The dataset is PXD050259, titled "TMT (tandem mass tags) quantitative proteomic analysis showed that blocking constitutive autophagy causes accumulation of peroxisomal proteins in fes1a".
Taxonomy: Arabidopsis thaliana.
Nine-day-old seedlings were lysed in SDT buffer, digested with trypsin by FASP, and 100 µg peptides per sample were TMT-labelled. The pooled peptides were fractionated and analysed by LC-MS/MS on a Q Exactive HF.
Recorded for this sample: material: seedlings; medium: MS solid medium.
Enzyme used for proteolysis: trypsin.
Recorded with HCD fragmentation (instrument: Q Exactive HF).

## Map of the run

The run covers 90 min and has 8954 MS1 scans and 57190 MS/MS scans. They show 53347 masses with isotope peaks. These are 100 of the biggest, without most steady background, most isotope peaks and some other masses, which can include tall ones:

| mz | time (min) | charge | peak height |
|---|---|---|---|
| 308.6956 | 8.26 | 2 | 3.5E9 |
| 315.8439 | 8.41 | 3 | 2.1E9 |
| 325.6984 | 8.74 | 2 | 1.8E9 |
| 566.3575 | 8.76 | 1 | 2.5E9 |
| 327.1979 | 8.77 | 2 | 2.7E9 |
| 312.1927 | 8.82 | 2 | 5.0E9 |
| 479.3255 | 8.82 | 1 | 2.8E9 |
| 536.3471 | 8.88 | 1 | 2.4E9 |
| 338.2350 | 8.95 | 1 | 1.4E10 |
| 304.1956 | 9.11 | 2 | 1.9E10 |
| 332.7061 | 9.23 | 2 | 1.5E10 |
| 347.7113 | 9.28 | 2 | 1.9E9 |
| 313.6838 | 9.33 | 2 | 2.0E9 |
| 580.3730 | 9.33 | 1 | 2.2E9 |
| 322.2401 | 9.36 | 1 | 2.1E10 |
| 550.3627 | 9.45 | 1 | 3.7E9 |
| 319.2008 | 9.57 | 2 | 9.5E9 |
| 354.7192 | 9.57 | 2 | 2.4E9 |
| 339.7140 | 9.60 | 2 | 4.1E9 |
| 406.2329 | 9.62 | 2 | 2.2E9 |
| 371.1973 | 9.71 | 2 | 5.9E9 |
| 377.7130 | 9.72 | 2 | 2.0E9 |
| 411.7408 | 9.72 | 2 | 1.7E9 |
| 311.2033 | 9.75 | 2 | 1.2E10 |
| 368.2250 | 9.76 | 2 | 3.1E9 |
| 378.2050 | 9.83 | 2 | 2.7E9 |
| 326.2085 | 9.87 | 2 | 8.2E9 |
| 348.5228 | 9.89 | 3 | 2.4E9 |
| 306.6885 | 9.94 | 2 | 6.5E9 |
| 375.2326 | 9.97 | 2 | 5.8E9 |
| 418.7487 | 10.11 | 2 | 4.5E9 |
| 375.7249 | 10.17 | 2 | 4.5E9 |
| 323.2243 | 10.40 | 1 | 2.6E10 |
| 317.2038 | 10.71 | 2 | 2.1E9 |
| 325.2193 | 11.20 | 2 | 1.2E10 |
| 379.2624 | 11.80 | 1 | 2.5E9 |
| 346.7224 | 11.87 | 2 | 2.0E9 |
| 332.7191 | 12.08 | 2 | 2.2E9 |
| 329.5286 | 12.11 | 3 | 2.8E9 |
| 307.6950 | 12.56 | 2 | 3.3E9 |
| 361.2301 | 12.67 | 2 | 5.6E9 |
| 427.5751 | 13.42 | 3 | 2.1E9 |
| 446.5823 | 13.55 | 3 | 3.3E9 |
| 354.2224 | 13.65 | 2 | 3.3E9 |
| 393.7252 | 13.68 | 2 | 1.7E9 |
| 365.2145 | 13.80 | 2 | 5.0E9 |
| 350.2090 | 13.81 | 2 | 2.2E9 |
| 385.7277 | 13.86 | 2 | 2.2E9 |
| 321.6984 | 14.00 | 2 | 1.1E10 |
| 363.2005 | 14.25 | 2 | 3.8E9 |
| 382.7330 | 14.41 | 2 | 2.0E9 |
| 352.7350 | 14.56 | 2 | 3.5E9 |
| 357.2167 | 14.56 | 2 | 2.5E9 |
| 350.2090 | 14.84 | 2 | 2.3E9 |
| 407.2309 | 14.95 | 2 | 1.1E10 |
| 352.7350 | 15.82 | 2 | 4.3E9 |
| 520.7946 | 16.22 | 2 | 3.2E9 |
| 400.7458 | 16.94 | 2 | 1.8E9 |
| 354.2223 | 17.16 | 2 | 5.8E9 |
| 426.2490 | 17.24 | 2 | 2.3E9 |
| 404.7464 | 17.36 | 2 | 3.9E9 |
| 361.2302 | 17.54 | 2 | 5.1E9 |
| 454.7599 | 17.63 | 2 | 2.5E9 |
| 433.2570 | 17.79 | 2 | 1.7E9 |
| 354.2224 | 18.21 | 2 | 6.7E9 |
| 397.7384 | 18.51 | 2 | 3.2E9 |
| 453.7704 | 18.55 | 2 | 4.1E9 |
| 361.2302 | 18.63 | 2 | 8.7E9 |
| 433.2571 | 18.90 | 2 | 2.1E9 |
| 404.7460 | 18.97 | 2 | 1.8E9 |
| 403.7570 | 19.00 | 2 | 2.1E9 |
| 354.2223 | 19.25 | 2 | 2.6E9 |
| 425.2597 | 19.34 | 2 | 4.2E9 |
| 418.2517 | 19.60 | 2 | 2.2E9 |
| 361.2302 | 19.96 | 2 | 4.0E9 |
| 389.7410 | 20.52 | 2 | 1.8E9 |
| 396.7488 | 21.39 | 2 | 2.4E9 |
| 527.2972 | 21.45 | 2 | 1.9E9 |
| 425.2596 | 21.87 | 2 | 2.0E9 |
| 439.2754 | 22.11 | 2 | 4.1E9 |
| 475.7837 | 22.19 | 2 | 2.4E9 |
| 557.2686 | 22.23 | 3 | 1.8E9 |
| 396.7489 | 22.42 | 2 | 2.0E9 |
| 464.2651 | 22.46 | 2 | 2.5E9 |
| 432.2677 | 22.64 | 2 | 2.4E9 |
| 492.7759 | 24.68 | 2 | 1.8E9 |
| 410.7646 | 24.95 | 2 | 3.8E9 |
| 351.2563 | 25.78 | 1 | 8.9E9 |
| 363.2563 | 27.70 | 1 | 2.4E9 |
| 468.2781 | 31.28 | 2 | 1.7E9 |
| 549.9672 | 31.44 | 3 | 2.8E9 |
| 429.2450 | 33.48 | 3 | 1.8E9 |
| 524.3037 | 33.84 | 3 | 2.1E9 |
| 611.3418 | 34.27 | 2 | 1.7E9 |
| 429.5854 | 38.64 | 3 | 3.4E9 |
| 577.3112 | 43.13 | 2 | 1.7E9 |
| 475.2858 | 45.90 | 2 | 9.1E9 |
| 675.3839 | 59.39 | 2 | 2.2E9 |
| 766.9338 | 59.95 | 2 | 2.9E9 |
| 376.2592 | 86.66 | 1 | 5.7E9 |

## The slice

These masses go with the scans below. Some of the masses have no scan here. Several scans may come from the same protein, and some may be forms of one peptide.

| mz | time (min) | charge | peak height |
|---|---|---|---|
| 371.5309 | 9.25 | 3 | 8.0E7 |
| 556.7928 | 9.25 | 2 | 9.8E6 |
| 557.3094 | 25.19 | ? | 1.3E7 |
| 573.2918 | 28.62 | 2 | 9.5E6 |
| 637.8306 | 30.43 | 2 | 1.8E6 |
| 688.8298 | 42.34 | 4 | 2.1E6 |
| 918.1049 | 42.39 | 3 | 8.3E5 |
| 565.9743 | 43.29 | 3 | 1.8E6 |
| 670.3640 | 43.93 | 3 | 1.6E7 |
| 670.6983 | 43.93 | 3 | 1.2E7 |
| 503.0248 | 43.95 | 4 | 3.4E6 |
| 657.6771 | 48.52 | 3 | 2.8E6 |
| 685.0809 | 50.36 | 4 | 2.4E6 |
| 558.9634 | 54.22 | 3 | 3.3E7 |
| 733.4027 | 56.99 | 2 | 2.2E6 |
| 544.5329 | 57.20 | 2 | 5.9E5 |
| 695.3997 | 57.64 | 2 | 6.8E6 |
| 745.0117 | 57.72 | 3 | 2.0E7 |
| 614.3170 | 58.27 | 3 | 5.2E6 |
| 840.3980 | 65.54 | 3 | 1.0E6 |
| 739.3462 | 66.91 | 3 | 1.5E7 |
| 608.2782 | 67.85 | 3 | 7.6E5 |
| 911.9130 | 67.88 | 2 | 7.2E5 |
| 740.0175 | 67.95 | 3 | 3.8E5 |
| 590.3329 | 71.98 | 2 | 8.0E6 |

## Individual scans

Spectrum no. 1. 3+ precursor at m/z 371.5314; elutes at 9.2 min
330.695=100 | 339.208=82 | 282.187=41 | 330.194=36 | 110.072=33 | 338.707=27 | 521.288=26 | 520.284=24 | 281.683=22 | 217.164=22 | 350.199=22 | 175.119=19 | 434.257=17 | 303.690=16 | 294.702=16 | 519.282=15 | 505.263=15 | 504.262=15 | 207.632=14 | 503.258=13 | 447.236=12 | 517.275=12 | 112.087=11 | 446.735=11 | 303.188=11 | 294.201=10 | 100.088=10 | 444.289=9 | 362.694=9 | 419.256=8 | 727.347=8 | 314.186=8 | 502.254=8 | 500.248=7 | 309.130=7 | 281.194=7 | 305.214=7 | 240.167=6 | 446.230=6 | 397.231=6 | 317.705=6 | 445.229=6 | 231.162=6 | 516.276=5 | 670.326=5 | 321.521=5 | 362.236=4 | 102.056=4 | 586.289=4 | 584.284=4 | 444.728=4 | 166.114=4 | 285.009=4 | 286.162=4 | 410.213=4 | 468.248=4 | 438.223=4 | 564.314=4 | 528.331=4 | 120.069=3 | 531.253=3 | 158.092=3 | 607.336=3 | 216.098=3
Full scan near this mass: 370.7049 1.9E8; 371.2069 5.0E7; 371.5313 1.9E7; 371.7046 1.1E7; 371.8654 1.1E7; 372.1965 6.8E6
Proposed sequence: (tmtpro)-GGSEM(ox)RR, probability 0.45; else other, probability 0.55
Protein: Phospholipase D alpha 1 (PLDALPHA1, Q38882), if the peptide is right
Interpreted peaks: imm(E) 102.06; imm(R-NH3) 112.09; y1-NH3 158.09; y2 2+ 166.11; y1 175.12; cleaved tag 305.21; p-CH4SO 3+ 350.20; b1 362.24; b2 419.26

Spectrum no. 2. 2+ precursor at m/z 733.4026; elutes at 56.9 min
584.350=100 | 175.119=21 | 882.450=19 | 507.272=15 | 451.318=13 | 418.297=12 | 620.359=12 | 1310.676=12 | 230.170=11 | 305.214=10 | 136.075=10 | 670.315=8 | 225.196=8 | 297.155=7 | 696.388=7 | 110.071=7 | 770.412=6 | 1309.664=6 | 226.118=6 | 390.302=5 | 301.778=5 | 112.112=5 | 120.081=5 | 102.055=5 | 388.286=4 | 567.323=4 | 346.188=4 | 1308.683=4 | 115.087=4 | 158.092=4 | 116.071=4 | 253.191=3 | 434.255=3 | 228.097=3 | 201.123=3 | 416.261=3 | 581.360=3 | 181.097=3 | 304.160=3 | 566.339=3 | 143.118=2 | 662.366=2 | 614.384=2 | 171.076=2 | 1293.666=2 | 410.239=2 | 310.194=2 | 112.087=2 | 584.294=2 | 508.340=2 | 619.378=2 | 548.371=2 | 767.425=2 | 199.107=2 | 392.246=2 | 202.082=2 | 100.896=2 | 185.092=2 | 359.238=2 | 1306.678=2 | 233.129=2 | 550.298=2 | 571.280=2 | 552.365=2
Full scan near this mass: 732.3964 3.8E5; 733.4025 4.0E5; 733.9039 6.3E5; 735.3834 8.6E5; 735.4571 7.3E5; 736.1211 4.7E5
Proposed sequence: (tmtpro)-LYDADPQALR, probability 0.99
Protein: Glucan endo-1,3-beta-glucosidase 10 (At5g42100, Q9FHX5)
Interpreted peaks: imm(R-NH3) 112.09; imm(Y) 136.08; y1-NH3 158.09; y1 175.12; PQ internal 226.12; PQA internal 297.16; cleaved tag 305.21; y3 359.24; a1 390.30; PQAL internal 410.24; b1 418.30; y5-NH3 567.32; b2 581.36; y5 584.35; b3 696.39; b4 767.43; y7 770.41; b5 882.45

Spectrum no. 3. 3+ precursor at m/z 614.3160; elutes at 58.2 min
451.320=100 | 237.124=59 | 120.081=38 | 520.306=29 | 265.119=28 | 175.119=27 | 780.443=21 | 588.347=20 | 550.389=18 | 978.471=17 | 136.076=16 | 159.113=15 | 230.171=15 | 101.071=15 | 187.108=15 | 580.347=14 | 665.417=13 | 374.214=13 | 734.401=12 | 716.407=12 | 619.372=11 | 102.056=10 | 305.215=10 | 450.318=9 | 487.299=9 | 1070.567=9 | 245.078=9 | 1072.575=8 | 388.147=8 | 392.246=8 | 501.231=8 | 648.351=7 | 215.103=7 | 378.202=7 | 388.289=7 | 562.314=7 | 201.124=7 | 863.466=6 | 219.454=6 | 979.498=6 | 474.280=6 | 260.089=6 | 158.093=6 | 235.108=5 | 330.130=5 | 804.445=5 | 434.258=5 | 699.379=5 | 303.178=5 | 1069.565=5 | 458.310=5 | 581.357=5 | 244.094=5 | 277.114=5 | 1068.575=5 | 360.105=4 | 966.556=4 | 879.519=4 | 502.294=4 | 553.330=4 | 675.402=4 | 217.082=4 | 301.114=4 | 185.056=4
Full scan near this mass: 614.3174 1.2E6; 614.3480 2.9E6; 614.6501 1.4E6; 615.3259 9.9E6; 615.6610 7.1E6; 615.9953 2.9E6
Proposed sequence: (tmtpro)-SQVDEDFQTIAQR, probability 0.99
Protein: Formyltetrahydrofolate deformylase 1, mitochondrial (PURU1, Q93YQ3)
Interpreted peaks: imm(Q) 101.07; imm(E) 102.06; imm(F) 120.08; y1-NH3 158.09; y1 175.12; y2 303.18; cleaved tag 305.22; DED internal 360.11; y3 374.21; b1 392.25; y4 487.30; b2-H2O 502.29; b2 520.31; y5 588.35; b3 619.37; y6-NH3 699.38; y6 716.41; b4 734.40; y7 863.47; b6 978.47

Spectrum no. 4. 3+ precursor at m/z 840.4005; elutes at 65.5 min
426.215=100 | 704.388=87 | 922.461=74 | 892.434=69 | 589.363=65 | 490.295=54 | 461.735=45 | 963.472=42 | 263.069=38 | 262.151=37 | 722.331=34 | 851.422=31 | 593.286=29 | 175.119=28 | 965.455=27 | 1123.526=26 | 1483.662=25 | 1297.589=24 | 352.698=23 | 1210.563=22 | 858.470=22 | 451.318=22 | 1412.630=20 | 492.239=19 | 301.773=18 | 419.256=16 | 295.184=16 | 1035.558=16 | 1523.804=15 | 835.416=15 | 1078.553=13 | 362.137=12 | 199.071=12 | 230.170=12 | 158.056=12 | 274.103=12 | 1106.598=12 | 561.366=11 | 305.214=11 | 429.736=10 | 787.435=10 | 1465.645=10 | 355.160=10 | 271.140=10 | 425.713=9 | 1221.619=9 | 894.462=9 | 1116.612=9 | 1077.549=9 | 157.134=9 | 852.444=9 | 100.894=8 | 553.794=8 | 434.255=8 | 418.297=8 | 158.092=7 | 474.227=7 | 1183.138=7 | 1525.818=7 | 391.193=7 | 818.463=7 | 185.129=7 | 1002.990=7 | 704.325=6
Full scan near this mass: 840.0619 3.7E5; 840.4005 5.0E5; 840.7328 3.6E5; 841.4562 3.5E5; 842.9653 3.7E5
Proposed sequence: (tmtpro)-NAVDM(ox)ALADSSC(cam)AGLETTESR isolated at M+1, probability 0.99
Protein: transaldolase (At1g12230, F4IC59)
Interpreted peaks: AL-CO internal 157.13; y1-NH3 158.09; y1 175.12; AL internal 185.13; y2 262.15; DM(ox) internal 263.07; ADS internal 274.10; cleaved tag 305.21; VDM(ox) internal 362.14; y3 391.19; b1 419.26; y4-H2O 474.23; b2 490.30; y4 492.24; a3 561.37; b3 589.36; y5 593.29; y6-H2O 704.33; b4 704.39; y6 722.33; y7 835.42; b5 851.42; y8 892.43; a6 894.46; b6 922.46; y9 963.47; b7 1035.56; b8 1106.60; b9 1221.62; y12 1297.59; y14-H2O 1465.65

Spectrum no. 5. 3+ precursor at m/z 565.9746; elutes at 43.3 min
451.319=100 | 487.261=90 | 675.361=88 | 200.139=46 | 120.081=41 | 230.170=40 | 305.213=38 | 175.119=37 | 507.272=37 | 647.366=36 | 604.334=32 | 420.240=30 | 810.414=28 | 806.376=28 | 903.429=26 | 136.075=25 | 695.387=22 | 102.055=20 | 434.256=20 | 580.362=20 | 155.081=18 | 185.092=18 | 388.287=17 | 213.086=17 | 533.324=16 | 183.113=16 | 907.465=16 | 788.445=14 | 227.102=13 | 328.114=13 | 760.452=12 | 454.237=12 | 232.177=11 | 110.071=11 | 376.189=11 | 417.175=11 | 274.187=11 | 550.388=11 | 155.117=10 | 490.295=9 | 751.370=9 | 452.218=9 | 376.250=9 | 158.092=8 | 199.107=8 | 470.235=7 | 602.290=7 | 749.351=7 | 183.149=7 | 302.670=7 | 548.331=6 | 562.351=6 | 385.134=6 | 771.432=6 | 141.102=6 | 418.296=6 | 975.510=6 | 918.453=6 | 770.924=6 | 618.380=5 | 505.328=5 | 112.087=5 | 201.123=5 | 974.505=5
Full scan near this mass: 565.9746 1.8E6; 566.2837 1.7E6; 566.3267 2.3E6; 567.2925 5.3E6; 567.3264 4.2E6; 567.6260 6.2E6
Proposed sequence: (tmtpro)-DSPAIPDDEK(tmtpro) isolated at M+1, probability 0.99
Protein: transaldolase (At1g12230, F4IC59)
Interpreted peaks: imm(E) 102.06; cleaved tag 305.21; PDD internal 328.11; b1 420.24; y1 451.32; y5 2+ 454.24; b2 507.27; y2-H2O 562.35; y2 580.36; a4 647.37; b4 675.36; y3 695.39; a5 760.45; b5 788.45; y4 810.41; y5 907.47

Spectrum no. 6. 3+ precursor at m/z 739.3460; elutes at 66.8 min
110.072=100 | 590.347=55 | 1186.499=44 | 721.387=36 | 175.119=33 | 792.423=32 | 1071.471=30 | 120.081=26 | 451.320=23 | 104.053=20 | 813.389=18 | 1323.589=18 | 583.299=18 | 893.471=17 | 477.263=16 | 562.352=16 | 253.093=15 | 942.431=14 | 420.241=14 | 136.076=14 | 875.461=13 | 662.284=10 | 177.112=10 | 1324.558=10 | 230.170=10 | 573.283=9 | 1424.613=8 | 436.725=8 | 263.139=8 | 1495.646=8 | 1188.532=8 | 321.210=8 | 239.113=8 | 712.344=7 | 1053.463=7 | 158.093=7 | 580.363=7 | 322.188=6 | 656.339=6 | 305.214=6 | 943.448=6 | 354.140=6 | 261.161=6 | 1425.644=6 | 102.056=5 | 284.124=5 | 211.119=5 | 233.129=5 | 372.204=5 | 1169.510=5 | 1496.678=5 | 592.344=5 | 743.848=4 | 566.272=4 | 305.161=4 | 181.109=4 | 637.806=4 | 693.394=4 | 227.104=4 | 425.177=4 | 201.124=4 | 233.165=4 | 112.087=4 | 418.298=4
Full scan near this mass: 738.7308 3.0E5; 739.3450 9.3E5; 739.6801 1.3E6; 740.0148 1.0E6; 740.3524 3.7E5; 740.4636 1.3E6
Proposed sequence: (tmtpro)-DGLMATHDEETENFFR, probability 0.99
Protein: Phospholipase D alpha 1 (PLDALPHA1, Q38882) (or a close relative)
Interpreted peaks: imm(E) 102.06; imm(M) 104.05; imm(H) 110.07; imm(R-NH3) 112.09; imm(F) 120.08; y1-NH3 158.09; y1 175.12; TH-CO internal 211.12; TH internal 239.11; HD internal 253.09; y2-NH3 305.16; cleaved tag 305.21; y2 322.19; THD internal 354.14; b1 420.24; ATHD internal 425.18; b2 477.26; a3 562.35; y4-NH3 566.27; b8 2+ 573.28; y4 583.30; b3 590.35; b9 2+ 637.81; y10 2+ 662.28; a4 693.39; y5 712.34; b4 721.39; b11-H2O 2+ 743.85; b5 792.42; y6 813.39; b6-H2O 875.46; b6 893.47; y7 942.43; y8-H2O 1053.46; y8 1071.47; y9 1186.50; y11 1424.61; y12 1495.65

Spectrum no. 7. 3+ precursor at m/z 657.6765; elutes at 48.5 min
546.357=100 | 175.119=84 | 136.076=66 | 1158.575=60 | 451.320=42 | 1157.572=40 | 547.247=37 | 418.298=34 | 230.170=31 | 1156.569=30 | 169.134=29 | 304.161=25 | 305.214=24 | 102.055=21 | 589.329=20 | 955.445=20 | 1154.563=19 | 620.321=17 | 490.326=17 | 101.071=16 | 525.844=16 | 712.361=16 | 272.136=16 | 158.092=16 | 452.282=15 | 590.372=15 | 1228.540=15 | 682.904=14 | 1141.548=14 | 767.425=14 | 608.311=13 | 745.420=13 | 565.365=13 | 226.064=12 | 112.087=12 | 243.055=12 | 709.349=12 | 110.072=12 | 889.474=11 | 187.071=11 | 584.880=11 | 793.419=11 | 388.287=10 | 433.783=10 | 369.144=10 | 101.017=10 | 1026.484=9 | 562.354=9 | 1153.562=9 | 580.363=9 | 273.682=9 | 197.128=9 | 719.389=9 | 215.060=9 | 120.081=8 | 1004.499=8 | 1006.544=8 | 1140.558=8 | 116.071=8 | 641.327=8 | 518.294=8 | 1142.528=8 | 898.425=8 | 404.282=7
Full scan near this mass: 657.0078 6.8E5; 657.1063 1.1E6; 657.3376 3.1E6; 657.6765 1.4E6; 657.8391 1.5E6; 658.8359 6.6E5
Proposed sequence: (tmtpro)-LQPVSDAGGEATTYTR isolated at M+1, probability 0.99
Protein: GTP-binding protein OBGC, chloroplastic (OBGL, Q8L7L0)
Interpreted peaks: imm(Q) 101.07; imm(E) 102.06; imm(R-NH3) 112.09; imm(Y) 136.08; y1-NH3 158.09; y1 175.12; cleaved tag 305.21; b1 418.30; b2 546.36; y5 641.33; y6 712.36; y8 898.43; y9 955.45; y10 1026.48; y12 1228.54

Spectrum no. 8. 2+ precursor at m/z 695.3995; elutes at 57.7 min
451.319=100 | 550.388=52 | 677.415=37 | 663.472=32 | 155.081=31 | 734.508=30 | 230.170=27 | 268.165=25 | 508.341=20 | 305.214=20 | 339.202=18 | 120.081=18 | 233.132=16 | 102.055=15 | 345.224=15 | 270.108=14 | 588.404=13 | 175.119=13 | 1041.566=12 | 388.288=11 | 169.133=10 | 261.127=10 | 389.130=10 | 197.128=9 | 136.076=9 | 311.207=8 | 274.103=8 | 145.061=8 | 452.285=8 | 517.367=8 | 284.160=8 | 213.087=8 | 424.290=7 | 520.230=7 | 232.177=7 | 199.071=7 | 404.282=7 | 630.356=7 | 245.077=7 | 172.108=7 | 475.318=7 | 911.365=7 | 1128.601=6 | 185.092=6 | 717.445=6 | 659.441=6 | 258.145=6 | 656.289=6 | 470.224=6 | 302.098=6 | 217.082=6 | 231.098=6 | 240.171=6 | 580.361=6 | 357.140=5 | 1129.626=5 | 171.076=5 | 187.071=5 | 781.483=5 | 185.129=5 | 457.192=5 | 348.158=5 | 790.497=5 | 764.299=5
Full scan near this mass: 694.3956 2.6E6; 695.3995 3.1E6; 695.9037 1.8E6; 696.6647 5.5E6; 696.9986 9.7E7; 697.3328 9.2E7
Proposed sequence: SGEDPGLALVK(tmtpro), probability 0.99
Protein: transaldolase (At1g12230, F4IC59)
Interpreted peaks: imm(E) 102.06; b2 145.06; PGL internal 268.17; DPG internal 270.11; b3 274.10; GED internal 302.10; cleaved tag 305.21; PGLA internal 339.20; b4 389.13; y1 451.32; PGLAL internal 452.29; y2 550.39; b7 656.29; y3 663.47; y4 734.51

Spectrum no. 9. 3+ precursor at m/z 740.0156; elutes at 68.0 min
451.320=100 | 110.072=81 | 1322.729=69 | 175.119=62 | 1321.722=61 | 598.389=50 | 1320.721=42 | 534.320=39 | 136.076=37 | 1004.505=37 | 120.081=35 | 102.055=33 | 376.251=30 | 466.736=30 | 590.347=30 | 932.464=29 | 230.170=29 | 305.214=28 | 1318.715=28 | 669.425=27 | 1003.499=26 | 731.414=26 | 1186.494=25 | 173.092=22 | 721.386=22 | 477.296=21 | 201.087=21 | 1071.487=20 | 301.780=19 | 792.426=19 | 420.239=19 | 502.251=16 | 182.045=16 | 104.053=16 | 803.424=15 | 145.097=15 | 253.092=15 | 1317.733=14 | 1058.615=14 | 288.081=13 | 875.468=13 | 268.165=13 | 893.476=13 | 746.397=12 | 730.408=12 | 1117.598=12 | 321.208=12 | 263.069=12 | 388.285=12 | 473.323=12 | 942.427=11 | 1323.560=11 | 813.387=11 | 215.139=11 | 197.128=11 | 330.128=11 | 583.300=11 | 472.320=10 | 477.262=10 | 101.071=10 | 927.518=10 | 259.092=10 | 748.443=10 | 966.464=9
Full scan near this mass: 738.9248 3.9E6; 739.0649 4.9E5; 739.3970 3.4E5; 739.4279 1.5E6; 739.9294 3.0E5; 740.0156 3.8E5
Proposed sequence: (tmtpro)-DGLMATHDEETENFFR isolated at M+2, probability 0.99
Protein: Phospholipase D alpha 1 (PLDALPHA1, Q38882) (or a close relative)
Interpreted peaks: imm(E) 102.06; imm(M) 104.05; imm(H) 110.07; imm(F) 120.08; y1 175.12; cleaved tag 305.21; b1 420.24; b2 477.26; y4 583.30; b3 590.35; b4 721.39; b5 792.43; y6 813.39; b6-H2O 875.47; b6 893.48; y7 942.43; y8 1071.49; y9 1186.49; y10 1323.56

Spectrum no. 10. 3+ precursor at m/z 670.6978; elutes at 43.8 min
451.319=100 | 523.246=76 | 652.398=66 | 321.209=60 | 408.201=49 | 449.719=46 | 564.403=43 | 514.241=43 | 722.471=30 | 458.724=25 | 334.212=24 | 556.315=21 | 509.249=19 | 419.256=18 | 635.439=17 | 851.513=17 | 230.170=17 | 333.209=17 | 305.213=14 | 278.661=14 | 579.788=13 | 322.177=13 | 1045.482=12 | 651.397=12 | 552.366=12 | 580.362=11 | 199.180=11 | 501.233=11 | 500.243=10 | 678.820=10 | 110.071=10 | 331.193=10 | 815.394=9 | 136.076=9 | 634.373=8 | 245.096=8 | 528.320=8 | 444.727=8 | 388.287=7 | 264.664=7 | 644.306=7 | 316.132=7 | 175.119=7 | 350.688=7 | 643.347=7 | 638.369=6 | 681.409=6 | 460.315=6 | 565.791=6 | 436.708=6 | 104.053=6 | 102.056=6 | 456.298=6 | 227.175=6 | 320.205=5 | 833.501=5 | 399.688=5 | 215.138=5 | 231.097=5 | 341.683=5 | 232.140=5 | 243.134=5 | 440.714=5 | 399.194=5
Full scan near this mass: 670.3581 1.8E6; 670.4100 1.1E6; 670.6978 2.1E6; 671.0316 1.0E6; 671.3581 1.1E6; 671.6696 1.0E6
Proposed sequence: (tmtpro)-NHSGDTEIESAIK(tmtpro) isolated at M+1, probability 0.99
Protein: transaldolase (At1g12230, F4IC59)
Interpreted peaks: imm(E) 102.06; imm(H) 110.07; EI-CO internal 215.14; TE internal 231.10; EI internal 243.13; b2 2+ 278.66; cleaved tag 305.21; b3 2+ 322.18; b4-H2O 2+ 341.68; b4 2+ 350.69; b5-H2O 2+ 399.19; b5-NH3 2+ 399.69; b5 2+ 408.20; b1 419.26; b6-H2O 2+ 449.72; y1 451.32; b6 2+ 458.72; b7-H2O 2+ 514.24; b7 2+ 523.25; a2 528.32; b2 556.32; y2 564.40; b8 2+ 579.79; y3 635.44; b3 643.35; b9 2+ 644.31; b10-H2O 2+ 678.82; y4 722.47; b5 815.39; y5-H2O 833.50; y5 851.51; b7 1045.48

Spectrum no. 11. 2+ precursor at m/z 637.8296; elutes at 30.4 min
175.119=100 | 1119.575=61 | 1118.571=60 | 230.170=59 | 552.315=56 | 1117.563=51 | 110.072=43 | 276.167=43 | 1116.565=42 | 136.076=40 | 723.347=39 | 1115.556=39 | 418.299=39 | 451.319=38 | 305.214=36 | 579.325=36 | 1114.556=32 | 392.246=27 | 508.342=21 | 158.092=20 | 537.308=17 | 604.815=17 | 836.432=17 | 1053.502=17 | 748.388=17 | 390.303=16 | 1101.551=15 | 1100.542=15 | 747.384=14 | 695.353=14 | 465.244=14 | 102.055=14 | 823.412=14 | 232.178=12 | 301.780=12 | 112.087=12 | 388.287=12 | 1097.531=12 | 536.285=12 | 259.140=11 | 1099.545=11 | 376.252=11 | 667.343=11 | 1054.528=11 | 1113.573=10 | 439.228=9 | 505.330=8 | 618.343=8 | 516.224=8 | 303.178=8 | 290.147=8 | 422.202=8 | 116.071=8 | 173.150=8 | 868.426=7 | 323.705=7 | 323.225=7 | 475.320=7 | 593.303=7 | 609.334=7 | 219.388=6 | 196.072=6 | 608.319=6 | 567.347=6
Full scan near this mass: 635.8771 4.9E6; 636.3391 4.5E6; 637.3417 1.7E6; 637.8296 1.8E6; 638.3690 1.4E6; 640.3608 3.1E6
Proposed sequence: (tmtpro)-SSEDIYTR, probability 0.99
Protein: Probable ADP-ribosylation factor GTPase-activating protein AGD6 (AGD6, Q9M354)
Interpreted peaks: imm(E) 102.06; imm(R-NH3) 112.09; imm(Y) 136.08; y1-NH3 158.09; y1 175.12; y2-NH3 259.14; y2 276.17; cleaved tag 305.21; b1 392.25; y3-NH3 422.20; y3 439.23; y4 552.32; b3 608.32; y5 667.34; a4 695.35; b4 723.35; b5 836.43; b7 1100.54; b7 isotope 1101.55

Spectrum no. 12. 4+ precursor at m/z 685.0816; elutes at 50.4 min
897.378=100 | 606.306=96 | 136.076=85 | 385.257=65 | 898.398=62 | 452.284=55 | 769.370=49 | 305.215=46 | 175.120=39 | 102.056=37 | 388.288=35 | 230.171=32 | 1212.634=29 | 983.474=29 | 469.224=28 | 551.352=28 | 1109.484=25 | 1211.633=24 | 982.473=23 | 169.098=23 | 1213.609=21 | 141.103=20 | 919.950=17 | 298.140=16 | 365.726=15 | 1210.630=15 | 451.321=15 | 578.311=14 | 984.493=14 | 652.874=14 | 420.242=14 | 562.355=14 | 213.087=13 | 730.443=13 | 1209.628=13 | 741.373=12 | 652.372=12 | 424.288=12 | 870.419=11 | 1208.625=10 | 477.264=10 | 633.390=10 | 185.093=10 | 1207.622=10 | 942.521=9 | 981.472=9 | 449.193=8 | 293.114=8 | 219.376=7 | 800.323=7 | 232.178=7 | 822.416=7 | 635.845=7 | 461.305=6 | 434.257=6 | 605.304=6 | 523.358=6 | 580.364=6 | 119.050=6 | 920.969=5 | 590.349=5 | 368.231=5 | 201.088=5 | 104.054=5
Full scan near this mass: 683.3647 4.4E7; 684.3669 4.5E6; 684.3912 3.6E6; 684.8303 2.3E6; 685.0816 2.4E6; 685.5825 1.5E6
Proposed sequence: (tmtpro)-DGEYEPAEK(tmtpro)PDPDTDYMR isolated at M+1, probability 0.99
Protein: Phospholipase D alpha 1 (PLDALPHA1, Q38882)
Interpreted peaks: imm(E) 102.06; imm(M) 104.05; imm(Y) 136.08; y1 175.12; EPA internal 298.14; cleaved tag 305.22; b1 420.24; y7 2+ 449.19; y3 469.22; b2 477.26; a3 578.31; b3 606.31; AEK(tmtpro) internal 633.39; PAEK(tmtpro) internal 730.44; a4 741.37; b4 769.37; y6 800.32; y7 897.38; y13 2+ 919.95; PAEK(tmtpro)PD internal 942.52

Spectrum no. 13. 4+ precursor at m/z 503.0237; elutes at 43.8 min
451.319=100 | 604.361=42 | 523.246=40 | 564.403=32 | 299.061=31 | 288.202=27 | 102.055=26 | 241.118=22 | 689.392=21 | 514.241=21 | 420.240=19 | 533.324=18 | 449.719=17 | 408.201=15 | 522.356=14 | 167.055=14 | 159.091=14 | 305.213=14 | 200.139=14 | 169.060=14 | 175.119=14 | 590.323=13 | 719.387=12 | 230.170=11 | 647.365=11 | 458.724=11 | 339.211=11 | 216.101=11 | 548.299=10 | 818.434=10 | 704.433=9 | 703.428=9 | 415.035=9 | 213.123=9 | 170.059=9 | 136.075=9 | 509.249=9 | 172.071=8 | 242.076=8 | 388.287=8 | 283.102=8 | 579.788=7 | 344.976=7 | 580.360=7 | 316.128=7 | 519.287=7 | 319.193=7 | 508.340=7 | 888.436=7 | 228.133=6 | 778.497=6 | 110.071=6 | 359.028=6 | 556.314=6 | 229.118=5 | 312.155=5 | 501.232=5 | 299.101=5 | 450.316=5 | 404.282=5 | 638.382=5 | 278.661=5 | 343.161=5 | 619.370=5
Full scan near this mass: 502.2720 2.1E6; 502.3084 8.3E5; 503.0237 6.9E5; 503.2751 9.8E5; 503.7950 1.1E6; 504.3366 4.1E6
Proposed sequence: (tmtpro)-NHSGDTEIESAIK(tmtpro), probability 0.99
Protein: transaldolase (At1g12230, F4IC59)
Interpreted peaks: imm(E) 102.06; imm(H) 110.07; b2 2+ 278.66; cleaved tag 305.21; b5 2+ 408.20; b6-H2O 2+ 449.72; y1 451.32; b6 2+ 458.72; b7-H2O 2+ 514.24; b7 2+ 523.25; b2 556.31; y2 564.40; b8 2+ 579.79

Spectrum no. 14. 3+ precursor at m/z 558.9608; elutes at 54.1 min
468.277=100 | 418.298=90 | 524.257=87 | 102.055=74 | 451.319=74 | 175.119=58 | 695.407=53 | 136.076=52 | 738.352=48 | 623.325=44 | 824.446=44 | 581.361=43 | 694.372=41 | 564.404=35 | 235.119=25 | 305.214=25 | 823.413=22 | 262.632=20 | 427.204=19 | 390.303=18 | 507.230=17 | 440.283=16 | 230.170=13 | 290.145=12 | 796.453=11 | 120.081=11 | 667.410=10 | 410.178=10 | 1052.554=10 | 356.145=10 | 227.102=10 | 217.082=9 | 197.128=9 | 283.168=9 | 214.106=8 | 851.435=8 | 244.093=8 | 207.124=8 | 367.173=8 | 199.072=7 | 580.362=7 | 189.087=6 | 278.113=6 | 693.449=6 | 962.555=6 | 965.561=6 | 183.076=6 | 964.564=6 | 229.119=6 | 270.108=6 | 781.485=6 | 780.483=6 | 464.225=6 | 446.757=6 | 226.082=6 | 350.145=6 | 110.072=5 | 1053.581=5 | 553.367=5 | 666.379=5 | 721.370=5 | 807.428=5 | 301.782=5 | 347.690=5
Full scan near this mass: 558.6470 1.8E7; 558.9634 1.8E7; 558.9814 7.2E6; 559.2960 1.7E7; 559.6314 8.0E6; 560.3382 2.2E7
Proposed sequence: (tmtpro)-LYNEIDVPHDR, probability 0.90
Protein: transaldolase (At1g12230, F4IC59)
Interpreted peaks: imm(E) 102.06; imm(H) 110.07; imm(Y) 136.08; y1 175.12; VP internal 197.13; PH-CO internal 207.12; y3 2+ 214.11; NE-H2O internal 226.08; ID internal 229.12; PH internal 235.12; NE internal 244.09; y4 2+ 262.63; YN internal 278.11; y2 290.15; cleaved tag 305.21; PHD internal 350.15; a1 390.30; y3-NH3 410.18; b1 418.30; y3 427.20; y4-NH3 507.23; y4 524.26; a2 553.37; b2 581.36; y5 623.33; a3 667.41; b3 695.41; y6 738.35; a4 796.45; b4 824.45; y7 851.44; b6 1052.55
Probable second peptide in the scan: (tmtpro)-YPEEASELK(tmtpro), charge 3, m/z 558.65; its peaks: y1 451.32; y2 564.40; y3 693.45; b3 694.37; y4 780.48; b4 823.41

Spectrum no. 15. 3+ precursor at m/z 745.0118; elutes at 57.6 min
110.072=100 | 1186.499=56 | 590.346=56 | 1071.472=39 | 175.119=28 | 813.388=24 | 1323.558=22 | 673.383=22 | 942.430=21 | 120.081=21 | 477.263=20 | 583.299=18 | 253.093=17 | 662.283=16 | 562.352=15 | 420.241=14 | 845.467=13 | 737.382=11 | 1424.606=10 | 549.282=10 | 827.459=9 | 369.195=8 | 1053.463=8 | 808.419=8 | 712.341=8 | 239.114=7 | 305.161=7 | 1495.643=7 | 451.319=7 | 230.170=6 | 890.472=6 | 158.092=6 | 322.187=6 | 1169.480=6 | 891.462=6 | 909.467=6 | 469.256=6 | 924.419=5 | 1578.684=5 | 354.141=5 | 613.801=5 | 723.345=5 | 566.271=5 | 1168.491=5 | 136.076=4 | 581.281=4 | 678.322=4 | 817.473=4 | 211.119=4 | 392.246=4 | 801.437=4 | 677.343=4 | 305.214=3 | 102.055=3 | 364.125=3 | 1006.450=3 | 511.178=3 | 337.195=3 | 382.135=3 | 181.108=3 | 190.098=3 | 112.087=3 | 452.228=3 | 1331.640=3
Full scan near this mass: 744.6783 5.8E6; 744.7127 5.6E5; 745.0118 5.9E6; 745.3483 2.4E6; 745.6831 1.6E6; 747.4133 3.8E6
Proposed sequence: (tmtpro)-DGLM(ox)ATHDEETENFFR isolated at M+1, probability 0.99
Protein: Phospholipase D alpha 1 (PLDALPHA1, Q38882) (or a close relative)
Interpreted peaks: imm(E) 102.06; imm(H) 110.07; imm(R-NH3) 112.09; imm(F) 120.08; y1-NH3 158.09; y1 175.12; TH-CO internal 211.12; TH internal 239.11; HD internal 253.09; y2-NH3 305.16; cleaved tag 305.21; y2 322.19; THD internal 354.14; HDE-H2O internal 364.13; HDE internal 382.14; a1 392.25; b1 420.24; y3-NH3 452.23; y3 469.26; b2 477.26; HDEE internal 511.18; a3 562.35; y4-NH3 566.27; b8 2+ 581.28; y4 583.30; b3 590.35; y10 2+ 662.28; b4-CH4SO 673.38; y5 712.34; p-CH4SO 3+ 723.35; b4 737.38; b5 808.42; y6 813.39; b6-CH4SO 845.47; b6-H2O 891.46; b6 909.47; y7-H2O 924.42; y7 942.43; y8-H2O 1053.46; y8 1071.47; y9-H2O 1168.49; y9-NH3 1169.48; y9 1186.50; y10 1323.56; y11 1424.61; y12 1495.64; y13-CH4SO 1578.68

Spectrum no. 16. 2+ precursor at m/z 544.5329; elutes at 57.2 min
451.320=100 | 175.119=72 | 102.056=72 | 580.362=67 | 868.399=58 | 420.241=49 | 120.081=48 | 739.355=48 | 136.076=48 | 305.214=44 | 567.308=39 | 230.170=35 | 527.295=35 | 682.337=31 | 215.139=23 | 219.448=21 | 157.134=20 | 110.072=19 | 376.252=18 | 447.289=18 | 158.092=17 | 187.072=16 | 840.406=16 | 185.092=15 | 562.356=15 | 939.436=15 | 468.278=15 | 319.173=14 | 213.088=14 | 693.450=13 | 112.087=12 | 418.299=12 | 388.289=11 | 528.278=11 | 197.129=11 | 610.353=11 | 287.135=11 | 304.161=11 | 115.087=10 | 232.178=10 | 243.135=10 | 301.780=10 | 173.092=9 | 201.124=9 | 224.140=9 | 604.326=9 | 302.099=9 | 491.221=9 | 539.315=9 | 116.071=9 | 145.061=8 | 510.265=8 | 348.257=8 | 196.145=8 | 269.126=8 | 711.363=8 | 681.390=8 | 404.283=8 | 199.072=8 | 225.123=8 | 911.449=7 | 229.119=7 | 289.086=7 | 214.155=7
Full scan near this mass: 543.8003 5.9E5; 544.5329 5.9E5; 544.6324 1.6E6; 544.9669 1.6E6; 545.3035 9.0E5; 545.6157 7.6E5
Proposed sequence: unassigned

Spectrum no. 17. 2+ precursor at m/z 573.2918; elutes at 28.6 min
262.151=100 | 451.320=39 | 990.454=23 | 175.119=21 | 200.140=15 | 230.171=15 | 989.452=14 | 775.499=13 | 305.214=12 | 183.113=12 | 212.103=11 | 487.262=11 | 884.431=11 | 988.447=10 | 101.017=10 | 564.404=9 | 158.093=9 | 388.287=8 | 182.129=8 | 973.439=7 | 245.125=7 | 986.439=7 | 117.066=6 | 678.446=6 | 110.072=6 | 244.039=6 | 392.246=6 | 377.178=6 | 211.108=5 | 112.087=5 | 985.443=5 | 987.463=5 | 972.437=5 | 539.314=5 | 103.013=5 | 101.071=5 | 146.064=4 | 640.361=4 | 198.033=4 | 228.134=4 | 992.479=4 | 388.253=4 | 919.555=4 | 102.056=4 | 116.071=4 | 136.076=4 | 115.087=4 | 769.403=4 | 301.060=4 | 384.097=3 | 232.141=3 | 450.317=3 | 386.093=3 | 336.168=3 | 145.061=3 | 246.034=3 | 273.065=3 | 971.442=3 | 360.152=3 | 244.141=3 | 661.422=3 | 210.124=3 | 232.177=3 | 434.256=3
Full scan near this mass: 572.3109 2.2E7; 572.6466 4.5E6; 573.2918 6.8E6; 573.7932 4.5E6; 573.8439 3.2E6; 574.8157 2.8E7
Proposed sequence: (tmtpro)-SFTEDSR, probability 0.99
Protein: J domain-containing protein required for chloroplast accumulation response 1 (JAC1, Q9C9Q4)
Interpreted peaks: imm(E) 102.06; imm(R-NH3) 112.09; y1-NH3 158.09; y1 175.12; y2-H2O 244.14; y2-NH3 245.13; y2 262.15; cleaved tag 305.21; y3-NH3 360.15; y3 377.18; b1 392.25; b2 539.31; b3 640.36; b4 769.40; b5 884.43

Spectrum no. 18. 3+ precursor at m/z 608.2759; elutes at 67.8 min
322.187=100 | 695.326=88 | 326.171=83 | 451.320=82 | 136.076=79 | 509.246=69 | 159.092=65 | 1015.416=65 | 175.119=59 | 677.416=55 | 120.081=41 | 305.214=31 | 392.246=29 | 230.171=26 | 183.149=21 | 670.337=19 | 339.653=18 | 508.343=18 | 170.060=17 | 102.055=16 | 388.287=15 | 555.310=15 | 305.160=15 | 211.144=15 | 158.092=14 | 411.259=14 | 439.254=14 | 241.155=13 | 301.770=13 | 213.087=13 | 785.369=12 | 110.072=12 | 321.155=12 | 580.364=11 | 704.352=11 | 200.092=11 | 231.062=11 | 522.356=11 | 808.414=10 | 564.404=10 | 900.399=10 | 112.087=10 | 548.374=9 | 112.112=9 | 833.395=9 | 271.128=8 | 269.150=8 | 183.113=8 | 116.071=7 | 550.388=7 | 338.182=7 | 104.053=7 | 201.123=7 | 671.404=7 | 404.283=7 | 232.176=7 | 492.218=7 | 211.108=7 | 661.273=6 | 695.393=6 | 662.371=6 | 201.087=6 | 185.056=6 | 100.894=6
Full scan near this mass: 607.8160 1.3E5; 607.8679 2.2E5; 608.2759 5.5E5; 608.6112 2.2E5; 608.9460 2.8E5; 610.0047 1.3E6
Proposed sequence: (tmtpro)-SYDDDDIWGNYR, probability 0.99
Protein: GTP-binding protein OBGC, chloroplastic (OBGL, Q8L7L0)
Interpreted peaks: imm(R-NH3) 112.09; imm(Y) 136.08; y1-NH3 158.09; imm(W) 159.09; y1 175.12; DD internal 231.06; cleaved tag 305.21; y2-NH3 321.16; y2 338.18; y5-NH3 2+ 339.65; b1 392.25; y4-NH3 492.22; y4 509.25; b2 555.31; b3 670.34; y5 695.33; b4 785.37; y6 808.41; b5 900.40; b6 1015.42

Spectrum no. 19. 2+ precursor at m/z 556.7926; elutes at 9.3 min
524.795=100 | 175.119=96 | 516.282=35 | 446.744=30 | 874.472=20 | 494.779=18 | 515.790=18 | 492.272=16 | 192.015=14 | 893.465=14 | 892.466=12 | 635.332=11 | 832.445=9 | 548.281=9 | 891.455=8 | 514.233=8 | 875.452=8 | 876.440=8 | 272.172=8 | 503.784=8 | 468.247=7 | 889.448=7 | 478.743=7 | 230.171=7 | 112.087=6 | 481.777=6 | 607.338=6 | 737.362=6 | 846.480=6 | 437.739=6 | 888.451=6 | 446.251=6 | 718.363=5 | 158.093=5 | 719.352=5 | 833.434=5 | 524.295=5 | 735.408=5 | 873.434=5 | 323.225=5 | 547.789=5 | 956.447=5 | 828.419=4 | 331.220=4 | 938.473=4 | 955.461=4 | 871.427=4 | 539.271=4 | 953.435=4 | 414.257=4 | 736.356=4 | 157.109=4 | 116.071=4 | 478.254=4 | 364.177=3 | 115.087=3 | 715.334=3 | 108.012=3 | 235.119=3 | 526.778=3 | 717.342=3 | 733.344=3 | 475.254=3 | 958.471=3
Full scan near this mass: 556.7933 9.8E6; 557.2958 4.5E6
Proposed sequence: (tmtpro)-GGSEM(ox)RR, probability 0.35; else other, probability 0.65
Protein: Phospholipase D alpha 1 (PLDALPHA1, Q38882), if the peptide is right
Interpreted peaks: imm(R-NH3) 112.09; y1-H2O 157.11; y1-NH3 158.09; y1 175.12; y2 331.22; y3-CH4SO 414.26; y3 478.25; p-CH4SO 2+ 524.80; p-H2O 2+ 547.79; p-NH3 2+ 548.28; a4 607.34; b4 635.33; y6-H2O 733.34; b6-CH4SO 874.47; b6 938.47

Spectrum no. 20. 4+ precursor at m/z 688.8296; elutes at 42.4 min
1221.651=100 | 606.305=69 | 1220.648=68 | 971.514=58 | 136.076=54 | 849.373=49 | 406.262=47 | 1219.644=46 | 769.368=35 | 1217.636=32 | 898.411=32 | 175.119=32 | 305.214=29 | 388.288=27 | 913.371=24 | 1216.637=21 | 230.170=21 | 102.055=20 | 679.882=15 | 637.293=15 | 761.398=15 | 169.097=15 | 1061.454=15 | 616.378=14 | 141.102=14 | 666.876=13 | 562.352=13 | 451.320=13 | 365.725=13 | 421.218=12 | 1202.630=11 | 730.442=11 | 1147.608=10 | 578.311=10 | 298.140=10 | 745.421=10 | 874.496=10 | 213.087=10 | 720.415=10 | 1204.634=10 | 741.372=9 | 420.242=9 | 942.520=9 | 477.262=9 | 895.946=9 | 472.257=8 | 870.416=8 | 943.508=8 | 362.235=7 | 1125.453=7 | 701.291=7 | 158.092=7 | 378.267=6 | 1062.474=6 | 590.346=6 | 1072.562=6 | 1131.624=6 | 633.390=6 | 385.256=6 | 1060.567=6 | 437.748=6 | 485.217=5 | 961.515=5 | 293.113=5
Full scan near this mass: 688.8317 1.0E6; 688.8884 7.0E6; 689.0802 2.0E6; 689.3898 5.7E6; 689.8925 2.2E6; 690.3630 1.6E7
Proposed sequence: (tmtpro)-DGEYEPAEK(tmtpro)PDPDTDYM(ox)R, probability 0.99
Protein: Phospholipase D alpha 1 (PLDALPHA1, Q38882)
Interpreted peaks: imm(E) 102.06; imm(Y) 136.08; y1-NH3 158.09; y1 175.12; EPA internal 298.14; cleaved tag 305.21; b1 420.24; y3-CH4SO 421.22; b2 477.26; y3 485.22; a3 578.31; b3 606.31; AEK(tmtpro) internal 633.39; y5-CH4SO 637.29; y5 701.29; PAEK(tmtpro) internal 730.44; a4 741.37; b4 769.37; y7-CH4SO 849.37; y12-H2O 2+ 870.42; b5 898.41; y7 913.37; PAEK(tmtpro)PD internal 942.52; y9-CH4SO 1061.45; y9 1125.45
Probable second peptide in the scan: (tmtpro)-TPEEISVAAR, charge 2, m/z 688.89; its peaks: y6 616.38; y7 745.42; b4 761.40; b6 961.52; y9 971.51; b8 1131.62

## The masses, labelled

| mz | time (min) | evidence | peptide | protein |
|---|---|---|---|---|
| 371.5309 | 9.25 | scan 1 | (tmtpro)-GGSEM(ox)RR (only a guess) | PLDALPHA1, if the peptide is right |
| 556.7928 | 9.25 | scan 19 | (tmtpro)-GGSEM(ox)RR (only a guess) | PLDALPHA1, if the peptide is right |
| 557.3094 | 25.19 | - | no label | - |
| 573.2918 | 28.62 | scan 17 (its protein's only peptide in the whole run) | (tmtpro)-SFTEDSR | JAC1 (rests on one peptide) |
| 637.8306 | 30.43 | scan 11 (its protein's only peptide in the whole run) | (tmtpro)-SSEDIYTR | AGD6 (rests on one peptide) |
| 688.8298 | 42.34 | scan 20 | (tmtpro)-DGEYEPAEK(tmtpro)PDPDTDYM(ox)R | PLDALPHA1 |
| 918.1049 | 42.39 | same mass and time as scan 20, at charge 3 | (tmtpro)-DGEYEPAEK(tmtpro)PDPDTDYM(ox)R | PLDALPHA1 |
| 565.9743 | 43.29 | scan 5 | (tmtpro)-DSPAIPDDEK(tmtpro) isolated at M+1 | transaldolase (F4IC59) |
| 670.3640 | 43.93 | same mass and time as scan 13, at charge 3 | (tmtpro)-NHSGDTEIESAIK(tmtpro) | transaldolase (F4IC59) |
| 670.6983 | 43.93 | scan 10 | (tmtpro)-NHSGDTEIESAIK(tmtpro) isolated at M+1 | transaldolase (F4IC59) |
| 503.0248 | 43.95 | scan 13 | (tmtpro)-NHSGDTEIESAIK(tmtpro) | transaldolase (F4IC59) |
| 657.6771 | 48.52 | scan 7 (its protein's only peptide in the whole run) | (tmtpro)-LQPVSDAGGEATTYTR isolated at M+1 | OBGL (rests on one peptide) |
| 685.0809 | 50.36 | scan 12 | (tmtpro)-DGEYEPAEK(tmtpro)PDPDTDYMR isolated at M+1 | PLDALPHA1 |
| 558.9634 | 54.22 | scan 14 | (tmtpro)-LYNEIDVPHDR | transaldolase (F4IC59) |
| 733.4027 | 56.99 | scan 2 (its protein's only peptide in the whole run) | (tmtpro)-LYDADPQALR | At5g42100 (rests on one peptide) |
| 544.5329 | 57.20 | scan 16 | no label | - |
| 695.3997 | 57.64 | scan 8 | SGEDPGLALVK(tmtpro) | transaldolase (F4IC59) |
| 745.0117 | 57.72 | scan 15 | (tmtpro)-DGLM(ox)ATHDEETENFFR isolated at M+1 | PLDALPHA1 (or a close relative) |
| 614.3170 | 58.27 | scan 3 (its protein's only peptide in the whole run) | (tmtpro)-SQVDEDFQTIAQR | PURU1 (rests on one peptide) |
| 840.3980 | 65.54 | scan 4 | (tmtpro)-NAVDM(ox)ALADSSC(cam)AGLETTESR isolated at M+1 | transaldolase (F4IC59) |
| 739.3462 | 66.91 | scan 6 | (tmtpro)-DGLMATHDEETENFFR | PLDALPHA1 (or a close relative) |
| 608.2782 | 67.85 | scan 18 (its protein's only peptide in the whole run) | (tmtpro)-SYDDDDIWGNYR | OBGL (rests on one peptide) |
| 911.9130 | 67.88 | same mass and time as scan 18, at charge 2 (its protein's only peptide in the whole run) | (tmtpro)-SYDDDDIWGNYR | OBGL (rests on one peptide) |
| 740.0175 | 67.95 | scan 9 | (tmtpro)-DGLMATHDEETENFFR isolated at M+2 | PLDALPHA1 (or a close relative) |
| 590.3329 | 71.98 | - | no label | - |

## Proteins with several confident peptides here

- Scans 4, 5, 8, 10, 13 and 14: 5 peptides of transaldolase (At1g12230, F4IC59). These scans cover residues 140-160, 209-219, 279-302 and 349-358 of its 427 residues.
- Scans 6, 9, 12, 15 and 20: 2 peptides of Phospholipase D alpha 1 (PLDALPHA1, Q38882). These scans cover residues 285-300 and 632-649 of its 810 residues. 1 of the peptides could also come from a close relative. Scans 1 and 19 may belong here too.
- Scans 7 and 18: 2 peptides of GTP-binding protein OBGC, chloroplastic (OBGL, Q8L7L0). These scans cover residues 57-72 and 127-138 of its 681 residues.